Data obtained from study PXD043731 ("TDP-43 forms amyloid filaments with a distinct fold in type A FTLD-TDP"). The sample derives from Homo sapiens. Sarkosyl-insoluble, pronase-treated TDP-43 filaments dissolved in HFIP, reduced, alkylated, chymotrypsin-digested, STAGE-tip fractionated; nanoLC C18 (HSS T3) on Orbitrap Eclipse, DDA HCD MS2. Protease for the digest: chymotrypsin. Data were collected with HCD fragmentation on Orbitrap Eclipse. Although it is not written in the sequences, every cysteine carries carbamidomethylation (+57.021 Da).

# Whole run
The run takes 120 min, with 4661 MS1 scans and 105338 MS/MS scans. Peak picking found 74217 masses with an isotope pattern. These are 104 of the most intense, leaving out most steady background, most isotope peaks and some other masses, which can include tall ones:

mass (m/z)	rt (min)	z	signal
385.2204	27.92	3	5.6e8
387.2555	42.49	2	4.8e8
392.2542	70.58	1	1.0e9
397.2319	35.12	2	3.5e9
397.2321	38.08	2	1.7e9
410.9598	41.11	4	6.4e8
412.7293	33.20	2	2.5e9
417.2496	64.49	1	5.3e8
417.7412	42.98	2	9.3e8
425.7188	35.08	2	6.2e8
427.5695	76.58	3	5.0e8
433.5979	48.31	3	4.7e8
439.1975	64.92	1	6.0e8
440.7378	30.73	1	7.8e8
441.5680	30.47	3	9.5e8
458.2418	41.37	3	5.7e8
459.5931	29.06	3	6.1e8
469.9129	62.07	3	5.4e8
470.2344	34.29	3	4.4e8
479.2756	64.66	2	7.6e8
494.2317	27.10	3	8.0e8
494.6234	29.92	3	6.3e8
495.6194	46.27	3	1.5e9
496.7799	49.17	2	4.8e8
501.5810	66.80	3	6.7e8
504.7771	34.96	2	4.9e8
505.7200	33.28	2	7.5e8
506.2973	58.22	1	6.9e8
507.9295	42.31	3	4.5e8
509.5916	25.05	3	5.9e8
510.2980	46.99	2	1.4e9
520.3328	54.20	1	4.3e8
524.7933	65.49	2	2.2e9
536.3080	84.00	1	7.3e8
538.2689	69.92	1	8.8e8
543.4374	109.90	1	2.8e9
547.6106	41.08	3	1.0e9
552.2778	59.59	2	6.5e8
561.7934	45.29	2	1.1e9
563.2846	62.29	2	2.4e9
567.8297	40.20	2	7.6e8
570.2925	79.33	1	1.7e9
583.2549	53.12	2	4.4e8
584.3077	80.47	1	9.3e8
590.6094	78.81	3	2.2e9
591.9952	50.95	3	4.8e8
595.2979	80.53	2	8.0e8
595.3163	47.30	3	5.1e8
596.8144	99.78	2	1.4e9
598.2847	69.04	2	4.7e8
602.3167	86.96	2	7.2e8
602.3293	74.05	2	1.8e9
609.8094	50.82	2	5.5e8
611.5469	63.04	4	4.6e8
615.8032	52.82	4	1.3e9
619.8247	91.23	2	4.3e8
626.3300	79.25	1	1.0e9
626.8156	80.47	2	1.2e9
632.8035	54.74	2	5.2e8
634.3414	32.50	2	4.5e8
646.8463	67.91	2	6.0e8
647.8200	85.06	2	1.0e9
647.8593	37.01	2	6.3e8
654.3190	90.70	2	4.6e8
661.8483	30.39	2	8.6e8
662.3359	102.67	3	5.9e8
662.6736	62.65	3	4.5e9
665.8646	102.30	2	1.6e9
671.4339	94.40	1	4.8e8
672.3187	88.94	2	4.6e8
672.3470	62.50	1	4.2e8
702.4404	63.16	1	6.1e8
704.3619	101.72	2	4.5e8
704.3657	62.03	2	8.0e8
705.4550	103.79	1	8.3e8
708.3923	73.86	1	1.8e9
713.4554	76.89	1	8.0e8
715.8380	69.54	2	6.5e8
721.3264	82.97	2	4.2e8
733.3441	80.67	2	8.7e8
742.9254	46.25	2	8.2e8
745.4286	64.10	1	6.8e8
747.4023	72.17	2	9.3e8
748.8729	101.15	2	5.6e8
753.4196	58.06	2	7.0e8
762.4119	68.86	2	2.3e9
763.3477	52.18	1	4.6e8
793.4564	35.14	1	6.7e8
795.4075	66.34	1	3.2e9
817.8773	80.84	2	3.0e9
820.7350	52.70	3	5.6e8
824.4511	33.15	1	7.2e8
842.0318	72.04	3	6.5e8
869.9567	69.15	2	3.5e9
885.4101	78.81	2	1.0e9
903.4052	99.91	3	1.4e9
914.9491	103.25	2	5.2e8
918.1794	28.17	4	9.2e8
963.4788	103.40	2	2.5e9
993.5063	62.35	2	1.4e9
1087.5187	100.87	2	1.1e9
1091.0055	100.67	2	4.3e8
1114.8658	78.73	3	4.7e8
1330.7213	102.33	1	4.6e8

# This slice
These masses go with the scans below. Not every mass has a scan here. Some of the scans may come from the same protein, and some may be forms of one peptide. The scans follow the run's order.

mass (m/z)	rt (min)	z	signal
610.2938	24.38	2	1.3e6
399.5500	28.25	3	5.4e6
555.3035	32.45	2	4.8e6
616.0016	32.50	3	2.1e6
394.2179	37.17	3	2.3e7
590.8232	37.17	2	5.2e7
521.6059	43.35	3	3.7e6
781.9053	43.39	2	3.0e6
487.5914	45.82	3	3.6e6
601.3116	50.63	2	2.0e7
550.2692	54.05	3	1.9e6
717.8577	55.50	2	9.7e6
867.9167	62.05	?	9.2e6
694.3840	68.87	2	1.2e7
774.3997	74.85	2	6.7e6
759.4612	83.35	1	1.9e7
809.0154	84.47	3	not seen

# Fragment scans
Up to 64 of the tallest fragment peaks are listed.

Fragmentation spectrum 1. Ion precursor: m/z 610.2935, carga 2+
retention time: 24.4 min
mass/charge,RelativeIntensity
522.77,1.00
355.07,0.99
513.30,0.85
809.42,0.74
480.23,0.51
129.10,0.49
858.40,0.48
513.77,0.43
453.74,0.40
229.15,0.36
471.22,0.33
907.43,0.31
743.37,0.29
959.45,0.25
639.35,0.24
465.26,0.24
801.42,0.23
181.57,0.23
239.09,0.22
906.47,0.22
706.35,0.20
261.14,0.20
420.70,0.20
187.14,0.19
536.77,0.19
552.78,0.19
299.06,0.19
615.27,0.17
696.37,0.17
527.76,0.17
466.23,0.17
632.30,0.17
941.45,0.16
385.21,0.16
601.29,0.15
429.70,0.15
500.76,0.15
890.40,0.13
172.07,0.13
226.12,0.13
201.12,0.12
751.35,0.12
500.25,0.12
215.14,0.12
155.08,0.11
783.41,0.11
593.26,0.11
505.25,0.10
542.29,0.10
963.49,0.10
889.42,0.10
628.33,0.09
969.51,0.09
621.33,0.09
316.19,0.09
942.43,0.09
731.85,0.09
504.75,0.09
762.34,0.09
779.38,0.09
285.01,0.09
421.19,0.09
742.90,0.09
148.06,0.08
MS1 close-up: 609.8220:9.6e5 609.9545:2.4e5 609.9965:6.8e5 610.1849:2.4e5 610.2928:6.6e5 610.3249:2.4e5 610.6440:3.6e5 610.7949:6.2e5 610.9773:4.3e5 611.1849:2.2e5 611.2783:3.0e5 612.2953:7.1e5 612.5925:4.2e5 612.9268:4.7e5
What each peak is:
* 480.23 = b8(2+)
* 858.40 = b7
* 471.22 = b8-H2O(2+)
* 743.37 = b6
* 959.45 = b8
* 261.14 = y2
* 420.70 = b7-H2O(2+)
* 536.77 = b9(2+)
* 552.78 = y9(2+)
* 615.27 = b5
* 527.76 = b9-H2O(2+)
* 941.45 = b8-H2O
* 385.21 = b3
* 601.29 = precursor-H2O(2+)
* 429.70 = b7(2+)
* 201.12 = a2
* 500.25 = b4
* 942.43 = b8-NH3
* 421.19 = b7-NH3(2+)
* 148.06 = y1
Peptide: DLRDDKDTIE
Estimated probability: 0.99
From: Ras-related C3 botulinum toxin substrate 1 (RAC1, P63000) (or a close relative)

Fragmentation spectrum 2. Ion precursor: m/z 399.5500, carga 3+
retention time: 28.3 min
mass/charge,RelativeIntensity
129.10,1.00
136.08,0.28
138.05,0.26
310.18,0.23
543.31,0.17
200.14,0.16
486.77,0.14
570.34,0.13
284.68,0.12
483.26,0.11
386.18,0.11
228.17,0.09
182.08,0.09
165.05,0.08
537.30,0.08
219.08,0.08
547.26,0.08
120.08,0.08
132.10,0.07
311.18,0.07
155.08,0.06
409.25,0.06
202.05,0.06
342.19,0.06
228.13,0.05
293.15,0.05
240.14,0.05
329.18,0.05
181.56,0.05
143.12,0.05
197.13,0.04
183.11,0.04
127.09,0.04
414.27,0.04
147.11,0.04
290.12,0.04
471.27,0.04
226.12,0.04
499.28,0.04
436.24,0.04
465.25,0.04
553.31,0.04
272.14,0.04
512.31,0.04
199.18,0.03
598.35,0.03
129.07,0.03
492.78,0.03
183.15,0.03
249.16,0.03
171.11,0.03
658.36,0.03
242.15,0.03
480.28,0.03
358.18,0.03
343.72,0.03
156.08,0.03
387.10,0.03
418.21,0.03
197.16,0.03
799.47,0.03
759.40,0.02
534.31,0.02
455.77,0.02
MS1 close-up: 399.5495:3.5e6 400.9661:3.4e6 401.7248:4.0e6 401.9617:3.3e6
What each peak is:
* 136.08 = Y immonium
* 310.18 = y2
* 483.26 = b5-CH4SO
* 182.08 = y1
* 537.30 = y5
* 219.08 = b2
* 547.26 = b5
* 155.08 = b2-CH4SO
* 409.25 = y3
* 228.13 = internal-GAV
* 293.15 = y2-NH3
* 329.18 = internal-AKE
* 290.12 = b3
* 226.12 = b3-CH4SO
* 499.28 = b10-H2O(2+)
* 242.15 = internal-IGA
* 480.28 = y4
* 418.21 = b4
Peptide: AM[Oxidation]AKEIGAVKY
Estimated probability: 0.99
From: Ras-related C3 botulinum toxin substrate 1 (RAC1, P63000)

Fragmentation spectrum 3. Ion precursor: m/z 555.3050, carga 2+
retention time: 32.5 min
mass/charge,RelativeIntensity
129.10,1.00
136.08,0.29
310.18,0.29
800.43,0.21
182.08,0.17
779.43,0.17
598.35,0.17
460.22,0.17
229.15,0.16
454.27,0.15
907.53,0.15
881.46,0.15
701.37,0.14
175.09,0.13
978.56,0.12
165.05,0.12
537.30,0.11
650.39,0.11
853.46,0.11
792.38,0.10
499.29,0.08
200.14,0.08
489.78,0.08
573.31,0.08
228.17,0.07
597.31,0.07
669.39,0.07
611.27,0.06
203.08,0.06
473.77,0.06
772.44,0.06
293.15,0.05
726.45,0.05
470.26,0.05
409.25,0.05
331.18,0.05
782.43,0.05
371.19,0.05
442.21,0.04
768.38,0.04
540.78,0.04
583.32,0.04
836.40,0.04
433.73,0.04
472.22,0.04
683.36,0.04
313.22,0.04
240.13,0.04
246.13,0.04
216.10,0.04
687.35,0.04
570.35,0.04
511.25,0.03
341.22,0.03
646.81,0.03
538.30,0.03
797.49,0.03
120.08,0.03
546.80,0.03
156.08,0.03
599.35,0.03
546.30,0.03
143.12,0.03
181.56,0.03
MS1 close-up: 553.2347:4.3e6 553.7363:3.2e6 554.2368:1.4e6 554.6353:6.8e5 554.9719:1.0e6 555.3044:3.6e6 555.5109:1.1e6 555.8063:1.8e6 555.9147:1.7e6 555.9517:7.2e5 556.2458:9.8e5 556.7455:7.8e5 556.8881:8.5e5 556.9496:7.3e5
Compared with scan 2, the neutral mass is about 87.03 Da lighter. The peaks in common include scan 2's y1, y2, y3 and y5. Shifted by that mass: scan 2's b3 to 203.08 (b2 here), b4 to 331.18 (b3 here), b5 to 460.22 (b4 here).
What each peak is:
* 136.08 = Y immonium
* 310.18 = y2
* 800.43 = b8
* 182.08 = y1
* 779.43 = y7
* 460.22 = b4
* 454.27 = y8(2+)
* 907.53 = y8
* 701.37 = b7
* 175.09 = a2
* 978.56 = y9
* 537.30 = y5
* 650.39 = y6
* 200.14 = internal-AK
* 489.78 = y9(2+)
* 573.31 = b5
* 228.17 = internal-VK
* 203.08 = b2
* 772.44 = a8
* 293.15 = y2-NH3
* 409.25 = y3
* 331.18 = b3
* 782.43 = b8-H2O
* 371.19 = internal-EIGA
* 442.21 = b4-H2O
* 683.36 = b7-H2O
* 341.22 = internal-IGAV
* 546.80 = precursor-NH3(2+)
* 546.30 = precursor-H2O(2+)
Peptide: MAKEIGAVKY
Estimated probability: 0.99
From: Ras-related C3 botulinum toxin substrate 1 (RAC1, P63000)

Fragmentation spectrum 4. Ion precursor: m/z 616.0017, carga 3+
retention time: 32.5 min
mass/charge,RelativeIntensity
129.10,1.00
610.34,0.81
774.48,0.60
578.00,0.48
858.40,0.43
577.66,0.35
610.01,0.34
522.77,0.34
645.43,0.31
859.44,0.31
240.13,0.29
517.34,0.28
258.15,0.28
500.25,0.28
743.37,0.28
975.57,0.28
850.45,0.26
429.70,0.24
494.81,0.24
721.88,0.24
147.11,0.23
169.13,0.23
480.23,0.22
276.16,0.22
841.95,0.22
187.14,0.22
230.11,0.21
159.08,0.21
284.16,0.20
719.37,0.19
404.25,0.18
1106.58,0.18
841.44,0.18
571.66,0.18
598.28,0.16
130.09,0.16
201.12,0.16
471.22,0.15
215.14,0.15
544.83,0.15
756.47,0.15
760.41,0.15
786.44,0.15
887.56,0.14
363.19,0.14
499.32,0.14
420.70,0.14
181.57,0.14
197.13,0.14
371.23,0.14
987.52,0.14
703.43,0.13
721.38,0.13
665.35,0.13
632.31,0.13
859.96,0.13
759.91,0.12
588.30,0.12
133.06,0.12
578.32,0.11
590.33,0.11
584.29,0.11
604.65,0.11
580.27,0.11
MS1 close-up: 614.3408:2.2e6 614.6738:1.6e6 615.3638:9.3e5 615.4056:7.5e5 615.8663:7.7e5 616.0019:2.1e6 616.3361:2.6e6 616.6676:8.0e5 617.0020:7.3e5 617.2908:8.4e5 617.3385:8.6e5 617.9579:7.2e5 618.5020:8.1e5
Against scan 1, this peptide measures about 626.41 Da heavier. Shared peaks include scan 1's b4, b6, b7, b7(2+) and b8(2+). Moved by the same mass: scan 1's y1 to 774.48 (y6 here), y2 to 887.56 (y7 here).
What each peak is:
* 129.10 = y1-H2O
* 610.34 = precursor-NH3(3+)
* 774.48 = y6
* 578.00 = y14(3+) isotope
* 858.40 = b7
* 577.66 = y14(3+)
* 610.01 = precursor-H2O(3+)
* 645.43 = y5
* 517.34 = y4
* 258.15 = y2-H2O
* 500.25 = b4
* 743.37 = b6
* 850.45 = b14(2+)
* 429.70 = b7(2+)
* 494.81 = y8(2+)
* 721.88 = b12(2+)
* 147.11 = y1
* 480.23 = b8(2+)
* 276.16 = y2
* 841.95 = b14-NH3(2+)
* 187.14 = internal-TI-CO
* 404.25 = y3
* 841.44 = b14-H2O(2+)
* 130.09 = y1-NH3
* 201.12 = a2
* 471.22 = b8-H2O(2+)
* 215.14 = internal-TI
* 756.47 = y6-H2O
* 887.56 = y7
* 363.19 = b6-H2O(2+)
* 499.32 = y4-H2O
* 420.70 = b7-H2O(2+)
* 197.13 = internal-TI-H2O
* 371.23 = internal-IEK
Peptide: DLRDDKDTIEKLKEK
Estimated probability: 0.98
From: Ras-related C3 botulinum toxin substrate 1 (RAC1, P63000) (or a close relative)

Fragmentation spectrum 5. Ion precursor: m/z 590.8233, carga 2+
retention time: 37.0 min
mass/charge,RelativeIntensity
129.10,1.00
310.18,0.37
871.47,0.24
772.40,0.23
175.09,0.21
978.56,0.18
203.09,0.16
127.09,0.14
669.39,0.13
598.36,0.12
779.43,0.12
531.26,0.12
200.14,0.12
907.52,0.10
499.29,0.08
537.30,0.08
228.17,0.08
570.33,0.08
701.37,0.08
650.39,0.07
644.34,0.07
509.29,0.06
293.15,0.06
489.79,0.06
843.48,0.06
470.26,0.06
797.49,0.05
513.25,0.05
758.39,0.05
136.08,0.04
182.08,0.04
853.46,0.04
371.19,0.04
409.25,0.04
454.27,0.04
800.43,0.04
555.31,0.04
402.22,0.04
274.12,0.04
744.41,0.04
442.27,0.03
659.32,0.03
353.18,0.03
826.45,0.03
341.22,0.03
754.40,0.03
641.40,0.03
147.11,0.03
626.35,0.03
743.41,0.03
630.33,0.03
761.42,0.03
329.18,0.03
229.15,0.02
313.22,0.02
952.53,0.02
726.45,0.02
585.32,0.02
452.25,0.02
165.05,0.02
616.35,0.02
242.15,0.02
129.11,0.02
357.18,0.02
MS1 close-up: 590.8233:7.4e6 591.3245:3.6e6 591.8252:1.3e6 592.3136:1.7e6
Compared with scan 2, the neutral mass is about 16.00 Da lighter. Shared peaks include that scan's y1, y2, y3 and y5. Moved by the same mass: scan 2's b2 to 203.09, b3 to 274.12, b4 to 402.22, b5 to 531.26.
What each peak is:
* 310.18 = y2
* 871.47 = b9
* 772.40 = b8
* 175.09 = a2
* 978.56 = y9
* 203.09 = b2
* 779.43 = y7
* 531.26 = b5
* 200.14 = internal-AK
* 907.52 = y8
* 537.30 = y5
* 228.17 = internal-VK
* 701.37 = b7
* 650.39 = y6
* 644.34 = b6
* 293.15 = y2-NH3
* 489.79 = y9(2+)
* 843.48 = a9
* 513.25 = b5-H2O
* 136.08 = Y immonium
* 182.08 = y1
* 853.46 = b9-H2O
* 371.19 = internal-EIGA
* 409.25 = y3
* 454.27 = y8(2+)
* 555.31 = y10(2+)
* 402.22 = b4
* 274.12 = b3
* 744.41 = a8
* 442.27 = internal-AKEI
* 341.22 = internal-IGAV
* 754.40 = b8-H2O
* 761.42 = y7-H2O
* 329.18 = internal-AKE
* 242.15 = internal-IGA
Peptide: AMAKEIGAVKY
Estimated probability: 0.99
From: Ras-related C3 botulinum toxin substrate 1 (RAC1, P63000)

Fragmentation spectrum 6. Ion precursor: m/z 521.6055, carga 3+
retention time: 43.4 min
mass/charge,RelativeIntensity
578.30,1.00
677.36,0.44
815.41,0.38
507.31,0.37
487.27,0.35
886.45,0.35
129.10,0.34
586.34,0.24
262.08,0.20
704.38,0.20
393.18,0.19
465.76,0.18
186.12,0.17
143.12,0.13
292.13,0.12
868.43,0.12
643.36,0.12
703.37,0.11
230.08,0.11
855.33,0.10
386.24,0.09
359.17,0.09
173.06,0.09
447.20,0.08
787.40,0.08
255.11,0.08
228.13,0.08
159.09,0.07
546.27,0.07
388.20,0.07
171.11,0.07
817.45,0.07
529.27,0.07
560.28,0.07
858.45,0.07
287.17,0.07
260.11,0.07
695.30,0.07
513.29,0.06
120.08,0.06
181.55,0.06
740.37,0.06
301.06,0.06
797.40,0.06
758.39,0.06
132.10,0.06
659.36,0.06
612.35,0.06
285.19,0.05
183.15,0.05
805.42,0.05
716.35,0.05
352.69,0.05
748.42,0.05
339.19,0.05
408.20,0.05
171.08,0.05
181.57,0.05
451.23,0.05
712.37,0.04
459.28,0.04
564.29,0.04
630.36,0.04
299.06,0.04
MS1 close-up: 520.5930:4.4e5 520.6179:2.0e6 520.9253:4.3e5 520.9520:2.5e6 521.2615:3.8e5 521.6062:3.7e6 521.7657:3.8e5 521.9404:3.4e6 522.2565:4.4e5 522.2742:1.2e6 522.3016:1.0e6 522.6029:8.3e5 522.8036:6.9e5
What each peak is:
* 578.30 = y5
* 677.36 = y6
* 815.41 = b8
* 487.27 = b4
* 886.45 = b9
* 586.34 = b5
* 262.08 = internal-TC
* 393.18 = y3
* 186.12 = internal-GK
* 143.12 = internal-AV-CO
* 292.13 = y2
* 868.43 = b9-H2O
* 643.36 = b6
* 230.08 = internal-GDG
* 386.24 = internal-VGKT
* 359.17 = internal-CVV
* 173.06 = internal-GD
* 447.20 = internal-GKTC
* 228.13 = internal-GAV
* 388.20 = b3
* 171.11 = internal-AV
* 560.28 = y5-H2O
* 858.45 = a9
* 287.17 = internal-GKT
* 260.11 = internal-CV
* 740.37 = b7-H2O
* 797.40 = b8-H2O
* 758.39 = b7
* 132.10 = y1
* 659.36 = y6-H2O
* 285.19 = internal-VGK
* 805.42 = y8
* 339.19 = y6(2+)
* 408.20 = b8(2+)
* 459.28 = a4
Peptide: KCVVVGDGAVGKTCL
Estimated probability: 0.99
From: Ras-related C3 botulinum toxin substrate 1 (RAC1, P63000) (or a close relative)

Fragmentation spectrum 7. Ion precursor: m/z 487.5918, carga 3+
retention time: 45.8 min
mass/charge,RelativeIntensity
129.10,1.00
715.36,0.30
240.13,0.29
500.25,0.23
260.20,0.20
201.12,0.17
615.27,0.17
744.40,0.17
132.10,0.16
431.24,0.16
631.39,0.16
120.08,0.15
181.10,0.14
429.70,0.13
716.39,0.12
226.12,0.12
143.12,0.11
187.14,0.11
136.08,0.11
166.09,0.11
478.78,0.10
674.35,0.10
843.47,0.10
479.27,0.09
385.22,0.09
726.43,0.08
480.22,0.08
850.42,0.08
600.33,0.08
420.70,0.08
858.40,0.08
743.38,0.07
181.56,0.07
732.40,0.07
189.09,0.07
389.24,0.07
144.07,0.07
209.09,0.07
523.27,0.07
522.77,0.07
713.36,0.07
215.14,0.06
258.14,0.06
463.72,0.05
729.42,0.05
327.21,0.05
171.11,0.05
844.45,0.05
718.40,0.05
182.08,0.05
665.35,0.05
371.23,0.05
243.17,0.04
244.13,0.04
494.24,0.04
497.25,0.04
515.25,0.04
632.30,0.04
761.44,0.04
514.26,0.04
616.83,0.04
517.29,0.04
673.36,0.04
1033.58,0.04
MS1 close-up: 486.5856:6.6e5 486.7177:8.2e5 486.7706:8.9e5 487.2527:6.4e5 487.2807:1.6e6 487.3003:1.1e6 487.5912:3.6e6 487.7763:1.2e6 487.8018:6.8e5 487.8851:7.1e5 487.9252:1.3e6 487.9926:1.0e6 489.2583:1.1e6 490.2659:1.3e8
Relative to scan 1, the neutral mass is about 241.18 Da heavier. Recurring here: that scan's b3, b4, b5, b6, b7, b7(2+) and b8(2+). Moved by the same mass: that scan's y1 to 389.24 (y3 here).
What each peak is:
* 500.25 = b4
* 260.20 = y2
* 201.12 = a2
* 615.27 = b5
* 132.10 = y1
* 429.70 = b7(2+)
* 385.22 = b3
* 480.22 = b8(2+)
* 420.70 = b7-H2O(2+)
* 858.40 = b7
* 743.38 = b6
* 389.24 = y3
* 718.40 = y6
* 371.23 = y3-H2O
* 243.17 = y2-NH3
* 515.25 = internal-RDDK
* 616.83 = y10(2+)
Peptide: DLRDDKDTIEKL
Estimated probability: 0.99
From: Ras-related C3 botulinum toxin substrate 1 (RAC1, P63000) (or a close relative)

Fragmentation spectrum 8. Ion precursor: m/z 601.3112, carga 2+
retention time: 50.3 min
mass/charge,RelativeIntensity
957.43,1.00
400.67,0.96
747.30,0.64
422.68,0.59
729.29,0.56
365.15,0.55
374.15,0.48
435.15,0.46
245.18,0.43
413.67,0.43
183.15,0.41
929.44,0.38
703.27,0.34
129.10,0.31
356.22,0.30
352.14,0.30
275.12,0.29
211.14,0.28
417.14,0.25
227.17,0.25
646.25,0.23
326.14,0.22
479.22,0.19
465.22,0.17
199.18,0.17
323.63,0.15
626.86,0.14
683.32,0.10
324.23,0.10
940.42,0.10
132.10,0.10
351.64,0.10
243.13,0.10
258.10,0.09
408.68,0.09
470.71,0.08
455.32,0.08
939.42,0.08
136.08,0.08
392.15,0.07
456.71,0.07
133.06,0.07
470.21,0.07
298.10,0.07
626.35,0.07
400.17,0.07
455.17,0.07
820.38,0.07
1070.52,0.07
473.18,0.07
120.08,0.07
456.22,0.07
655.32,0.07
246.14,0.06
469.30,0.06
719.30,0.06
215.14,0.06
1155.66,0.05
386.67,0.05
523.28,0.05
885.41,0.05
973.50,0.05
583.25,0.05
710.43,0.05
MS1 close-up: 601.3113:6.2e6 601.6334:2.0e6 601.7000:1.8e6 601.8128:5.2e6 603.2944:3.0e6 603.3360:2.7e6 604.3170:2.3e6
What each peak is:
* 957.43 = b8
* 747.30 = b6
* 422.68 = b7(2+)
* 729.29 = b6-H2O
* 365.15 = b6-H2O(2+)
* 374.15 = b6(2+)
* 435.15 = b3
* 245.18 = y2
* 413.67 = b7-H2O(2+)
* 183.15 = internal-PI-CO
* 929.44 = a8
* 275.12 = b2
* 211.14 = internal-PI
* 417.14 = b3-H2O
* 227.17 = y2-H2O
* 646.25 = b5
* 479.22 = b8(2+)
* 323.63 = b5(2+)
* 324.23 = internal-PII
* 132.10 = y1
* 470.71 = b8-NH3(2+)
* 455.32 = y4
* 939.42 = b8-H2O
* 470.21 = b8-H2O(2+)
* 298.10 = internal-HC
* 1070.52 = b9
* 473.18 = internal-CPNT
* 719.30 = a6
* 523.28 = internal-PNTPI
Peptide: HHCPNTPIIL
Estimated probability: 0.99
From: Ras-related C3 botulinum toxin substrate 1 (RAC1, P63000)

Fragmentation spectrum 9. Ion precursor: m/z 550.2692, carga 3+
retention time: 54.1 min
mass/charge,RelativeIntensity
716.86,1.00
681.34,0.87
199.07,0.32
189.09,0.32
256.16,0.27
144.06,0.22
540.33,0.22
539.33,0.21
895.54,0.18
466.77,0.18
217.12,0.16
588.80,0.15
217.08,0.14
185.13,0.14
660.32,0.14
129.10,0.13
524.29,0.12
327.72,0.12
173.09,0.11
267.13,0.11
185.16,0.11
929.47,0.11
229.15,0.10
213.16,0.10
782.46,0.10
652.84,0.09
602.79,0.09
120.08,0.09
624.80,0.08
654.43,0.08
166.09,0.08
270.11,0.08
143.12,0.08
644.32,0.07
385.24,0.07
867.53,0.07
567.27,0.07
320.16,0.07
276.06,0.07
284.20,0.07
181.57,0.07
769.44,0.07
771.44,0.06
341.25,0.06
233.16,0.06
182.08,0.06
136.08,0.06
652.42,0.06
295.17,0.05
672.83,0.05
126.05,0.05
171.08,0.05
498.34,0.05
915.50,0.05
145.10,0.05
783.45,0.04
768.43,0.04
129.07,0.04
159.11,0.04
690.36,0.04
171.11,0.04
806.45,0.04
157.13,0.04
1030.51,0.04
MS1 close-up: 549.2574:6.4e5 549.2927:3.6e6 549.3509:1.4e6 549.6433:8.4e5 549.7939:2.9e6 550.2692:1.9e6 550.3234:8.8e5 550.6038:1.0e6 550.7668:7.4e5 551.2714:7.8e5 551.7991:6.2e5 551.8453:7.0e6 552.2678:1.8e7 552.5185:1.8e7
What each peak is:
* 716.86 = y12(2+)
* 681.34 = y11(2+)
* 199.07 = b2-H2O
* 189.09 = a2
* 466.77 = y7(2+)
* 588.80 = y9(2+)
* 217.08 = b2
* 524.29 = y8(2+)
* 327.72 = y5(2+)
* 173.09 = internal-TA
* 229.15 = y2
* 652.84 = y10(2+)
* 270.11 = b3-H2O
* 644.32 = y10-NH3(2+)
* 136.08 = Y immonium
* 672.83 = y11-NH3(2+)
* 498.34 = y4
* 915.50 = y7-NH3
* 145.10 = internal-TA-CO
* 129.07 = internal-AG
Peptide: DTAGQEDYDRLRPL
Estimated probability: 0.99
From: Ras-related C3 botulinum toxin substrate 1 (RAC1, P63000) (or a close relative)

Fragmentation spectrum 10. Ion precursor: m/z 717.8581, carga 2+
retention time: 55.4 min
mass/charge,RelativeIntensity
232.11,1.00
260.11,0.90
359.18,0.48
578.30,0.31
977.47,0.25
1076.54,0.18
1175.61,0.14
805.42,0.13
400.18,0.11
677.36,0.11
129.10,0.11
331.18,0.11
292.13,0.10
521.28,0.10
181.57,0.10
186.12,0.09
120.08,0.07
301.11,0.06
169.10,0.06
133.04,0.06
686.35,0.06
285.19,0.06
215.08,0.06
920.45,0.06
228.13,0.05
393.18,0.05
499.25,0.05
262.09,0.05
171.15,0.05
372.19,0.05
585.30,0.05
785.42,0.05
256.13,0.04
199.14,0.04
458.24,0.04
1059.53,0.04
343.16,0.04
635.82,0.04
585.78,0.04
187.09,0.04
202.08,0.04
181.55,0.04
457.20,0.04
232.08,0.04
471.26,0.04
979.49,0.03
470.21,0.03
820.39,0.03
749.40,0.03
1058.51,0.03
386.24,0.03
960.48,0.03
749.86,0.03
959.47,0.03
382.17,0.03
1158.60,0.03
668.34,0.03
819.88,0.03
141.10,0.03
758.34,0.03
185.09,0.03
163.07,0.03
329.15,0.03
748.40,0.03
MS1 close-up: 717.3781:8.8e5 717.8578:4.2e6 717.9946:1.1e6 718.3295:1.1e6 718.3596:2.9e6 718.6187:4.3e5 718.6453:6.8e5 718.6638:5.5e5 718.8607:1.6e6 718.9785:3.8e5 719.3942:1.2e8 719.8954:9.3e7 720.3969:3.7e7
Relative to scan 6, the neutral mass is about 128.09 Da lighter. Recurring here: scan 6's y2, y3, y5, y6 and y8. Moved by the same mass: scan 6's b3 to 260.11 (b2 here), b4 to 359.18 (b3 here), b5 to 458.24 (b4 here), b9 to 758.34 (b8 here).
What each peak is:
* 232.11 = a2
* 260.11 = b2
* 359.18 = b3
* 578.30 = y5
* 977.47 = y10
* 1076.54 = y11
* 1175.61 = y12
* 805.42 = y8
* 677.36 = y6
* 331.18 = a3
* 292.13 = y2
* 521.28 = y4
* 186.12 = internal-GK
* 301.11 = internal-GDGA
* 133.04 = a1
* 285.19 = internal-VGK
* 920.45 = y9
* 228.13 = internal-GAV
* 393.18 = y3
* 262.09 = internal-TC
* 171.15 = internal-VV-CO
* 199.14 = internal-VV
* 458.24 = b4
* 343.16 = internal-DGAV
* 386.24 = internal-VGKT
* 758.34 = b8
* 329.15 = internal-VGDG
* 748.40 = y7
Peptide: CVVVGDGAVGKTCL
Estimated probability: 0.99
From: Ras-related C3 botulinum toxin substrate 1 (RAC1, P63000) (or a close relative)

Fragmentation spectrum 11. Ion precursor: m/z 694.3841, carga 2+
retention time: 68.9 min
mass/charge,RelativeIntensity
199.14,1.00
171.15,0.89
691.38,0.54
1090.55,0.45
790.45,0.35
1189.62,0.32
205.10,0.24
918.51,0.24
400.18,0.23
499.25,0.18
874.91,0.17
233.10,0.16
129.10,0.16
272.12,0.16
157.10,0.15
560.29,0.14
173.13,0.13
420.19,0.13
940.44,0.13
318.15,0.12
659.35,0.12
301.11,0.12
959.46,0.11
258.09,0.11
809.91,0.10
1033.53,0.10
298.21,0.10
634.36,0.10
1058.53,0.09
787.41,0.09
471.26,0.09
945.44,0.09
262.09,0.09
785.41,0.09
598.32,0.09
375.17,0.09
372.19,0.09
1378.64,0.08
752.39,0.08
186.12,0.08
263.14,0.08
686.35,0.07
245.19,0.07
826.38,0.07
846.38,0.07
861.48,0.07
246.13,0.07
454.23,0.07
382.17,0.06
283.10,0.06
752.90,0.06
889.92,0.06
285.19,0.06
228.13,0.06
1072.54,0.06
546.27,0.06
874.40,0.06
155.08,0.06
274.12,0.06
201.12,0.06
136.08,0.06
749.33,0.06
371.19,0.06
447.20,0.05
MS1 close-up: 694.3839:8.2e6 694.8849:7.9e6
What each peak is:
* 199.14 = b2
* 171.15 = a2
* 691.38 = y6
* 1090.55 = y11
* 790.45 = y7
* 1189.62 = y12
* 918.51 = y9
* 129.10 = internal-VG-CO
* 272.12 = internal-VGD
* 157.10 = internal-VG
* 301.11 = internal-GDGA
* 1033.53 = y10
* 298.21 = b3
* 634.36 = y5
* 262.09 = internal-TC
* 598.32 = b7
* 375.17 = internal-TCL
* 186.12 = internal-GK
* 245.19 = y2
* 861.48 = y8
* 246.13 = internal-CL-CO
* 285.19 = internal-VGK
* 228.13 = internal-GAV
* 1072.54 = y11-H2O
* 274.12 = internal-CL
* 371.19 = internal-VVGD
* 447.20 = internal-GKTC
Peptide: VVVGDGAVGKTCLL
Estimated probability: 0.99
From: Ras-related C3 botulinum toxin substrate 1 (RAC1, P63000) (or a close relative)

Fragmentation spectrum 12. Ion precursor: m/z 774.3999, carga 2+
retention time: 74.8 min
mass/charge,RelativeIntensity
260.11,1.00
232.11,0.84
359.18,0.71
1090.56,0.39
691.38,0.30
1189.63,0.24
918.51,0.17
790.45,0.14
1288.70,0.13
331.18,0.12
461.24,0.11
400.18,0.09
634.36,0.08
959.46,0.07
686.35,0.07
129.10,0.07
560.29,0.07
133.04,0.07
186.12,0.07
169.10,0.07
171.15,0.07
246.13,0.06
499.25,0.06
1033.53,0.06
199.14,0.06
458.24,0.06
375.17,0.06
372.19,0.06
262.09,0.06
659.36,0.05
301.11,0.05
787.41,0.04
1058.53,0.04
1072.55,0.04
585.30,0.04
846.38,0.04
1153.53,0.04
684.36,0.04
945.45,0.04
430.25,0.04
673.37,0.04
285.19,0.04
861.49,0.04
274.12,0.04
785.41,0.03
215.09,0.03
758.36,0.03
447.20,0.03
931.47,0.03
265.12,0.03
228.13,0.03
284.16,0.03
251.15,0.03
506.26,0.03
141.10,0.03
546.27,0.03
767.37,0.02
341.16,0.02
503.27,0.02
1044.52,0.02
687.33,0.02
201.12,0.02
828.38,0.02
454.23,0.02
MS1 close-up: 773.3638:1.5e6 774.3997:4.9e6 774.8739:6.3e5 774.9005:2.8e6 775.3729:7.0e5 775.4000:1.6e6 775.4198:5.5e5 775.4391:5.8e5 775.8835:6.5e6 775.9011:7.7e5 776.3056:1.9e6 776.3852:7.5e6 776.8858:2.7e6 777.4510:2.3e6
Against scan 10, the neutral mass is about 113.08 Da heavier. Recurring here: scan 10's b2, b3, b4 and b8. Moved by the same mass: scan 10's y3 to 506.26 (y4 here), y4 to 634.36 (y5 here), y5 to 691.38 (y6 here), y6 to 790.45 (y7 here), y7 to 861.49 (y8 here).
What each peak is:
* 260.11 = b2
* 232.11 = a2
* 359.18 = b3
* 1090.56 = y11
* 691.38 = y6
* 1189.63 = y12
* 918.51 = y9
* 790.45 = y7
* 1288.70 = y13
* 331.18 = a3
* 634.36 = y5
* 133.04 = a1
* 186.12 = internal-GK
* 171.15 = internal-VV-CO
* 246.13 = internal-CL-CO
* 1033.53 = y10
* 199.14 = internal-VV
* 458.24 = b4
* 375.17 = internal-TCL
* 262.09 = internal-TC
* 301.11 = internal-GDGA
* 1072.55 = y11-H2O
* 430.25 = a4
* 673.37 = y6-H2O
* 285.19 = internal-VGK
* 861.49 = y8
* 274.12 = internal-CL
* 758.36 = b8
* 447.20 = internal-GKTC
* 228.13 = internal-GAV
* 506.26 = y4
* 341.16 = b3-H2O
* 503.27 = internal-KTCL
Peptide: CVVVGDGAVGKTCLL
Estimated probability: 0.99
From: Ras-related C3 botulinum toxin substrate 1 (RAC1, P63000) (or a close relative)

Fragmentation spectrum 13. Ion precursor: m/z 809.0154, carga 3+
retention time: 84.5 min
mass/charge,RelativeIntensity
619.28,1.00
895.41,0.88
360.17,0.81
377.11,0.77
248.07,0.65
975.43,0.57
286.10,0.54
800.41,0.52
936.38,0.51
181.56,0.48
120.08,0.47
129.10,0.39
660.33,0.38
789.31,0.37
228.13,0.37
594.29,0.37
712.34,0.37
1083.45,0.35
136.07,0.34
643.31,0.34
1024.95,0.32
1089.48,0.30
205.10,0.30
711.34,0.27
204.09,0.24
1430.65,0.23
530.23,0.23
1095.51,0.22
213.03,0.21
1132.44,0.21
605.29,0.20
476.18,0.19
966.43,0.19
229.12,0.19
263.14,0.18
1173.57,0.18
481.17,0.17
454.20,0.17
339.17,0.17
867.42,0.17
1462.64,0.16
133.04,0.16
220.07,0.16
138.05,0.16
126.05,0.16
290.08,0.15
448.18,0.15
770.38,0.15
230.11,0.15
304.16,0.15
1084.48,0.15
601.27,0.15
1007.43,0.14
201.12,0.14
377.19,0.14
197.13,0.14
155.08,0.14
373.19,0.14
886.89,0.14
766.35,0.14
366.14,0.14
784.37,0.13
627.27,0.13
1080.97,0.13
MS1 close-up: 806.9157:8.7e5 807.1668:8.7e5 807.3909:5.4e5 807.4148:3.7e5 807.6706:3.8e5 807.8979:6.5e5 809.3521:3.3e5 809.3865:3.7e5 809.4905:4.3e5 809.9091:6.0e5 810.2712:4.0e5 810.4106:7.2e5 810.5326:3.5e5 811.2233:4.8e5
What each peak is:
* 895.41 = y16(2+)
* 360.17 = y3
* 377.11 = b3
* 248.07 = b2
* 975.43 = y17(2+)
* 936.38 = y8
* 120.08 = F immonium
* 789.31 = y7
* 1083.45 = y9
* 1024.95 = y18(2+)
* 1089.48 = y19(2+)
* 205.10 = y2-H2O
* 1132.44 = b10
* 476.18 = b4
* 966.43 = y17-H2O(2+)
* 133.04 = C(cam) immonium
* 220.07 = a2
* 448.18 = a4
* 886.89 = y16-NH3(2+)
* 1080.97 = y19-NH3(2+)
Peptide: SCEVCPGREGPIFFGDEQHGF
Estimated probability: 0.90
From: Folliculin (FLCN, Q8NFG4)

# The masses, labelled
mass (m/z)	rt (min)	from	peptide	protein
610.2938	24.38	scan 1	DLRDDKDTIE	RAC1 (or a close relative)
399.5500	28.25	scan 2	AM[Oxidation]AKEIGAVKY	RAC1
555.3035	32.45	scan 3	MAKEIGAVKY	RAC1
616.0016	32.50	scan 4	DLRDDKDTIEKLKEK	RAC1 (or a close relative)
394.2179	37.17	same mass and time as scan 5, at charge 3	AMAKEIGAVKY	RAC1
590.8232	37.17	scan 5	AMAKEIGAVKY	RAC1
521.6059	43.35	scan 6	KCVVVGDGAVGKTCL	RAC1 (or a close relative)
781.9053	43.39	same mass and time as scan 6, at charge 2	KCVVVGDGAVGKTCL	RAC1 (or a close relative)
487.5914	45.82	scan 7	DLRDDKDTIEKL	RAC1 (or a close relative)
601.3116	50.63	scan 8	HHCPNTPIIL	RAC1
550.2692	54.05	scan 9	DTAGQEDYDRLRPL	RAC1 (or a close relative)
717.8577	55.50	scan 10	CVVVGDGAVGKTCL	RAC1 (or a close relative)
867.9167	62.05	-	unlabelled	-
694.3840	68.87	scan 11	VVVGDGAVGKTCLL	RAC1 (or a close relative)
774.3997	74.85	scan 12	CVVVGDGAVGKTCLL	RAC1 (or a close relative)
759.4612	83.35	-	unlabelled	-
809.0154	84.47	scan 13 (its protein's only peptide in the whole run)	SCEVCPGREGPIFFGDEQHGF	FLCN (rests on one peptide)

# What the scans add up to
- Scans 1, 2, 3, 4, 5, 6, 7, 8, 9, 10, 11 and 12: 11 peptides of Ras-related C3 botulinum toxin substrate 1 (RAC1, P63000). These scans cover residues 5-20, 57-70, 103-112, 118-132 and 144-154 of its 192 residues. 8 of the peptides could also come from a close relative.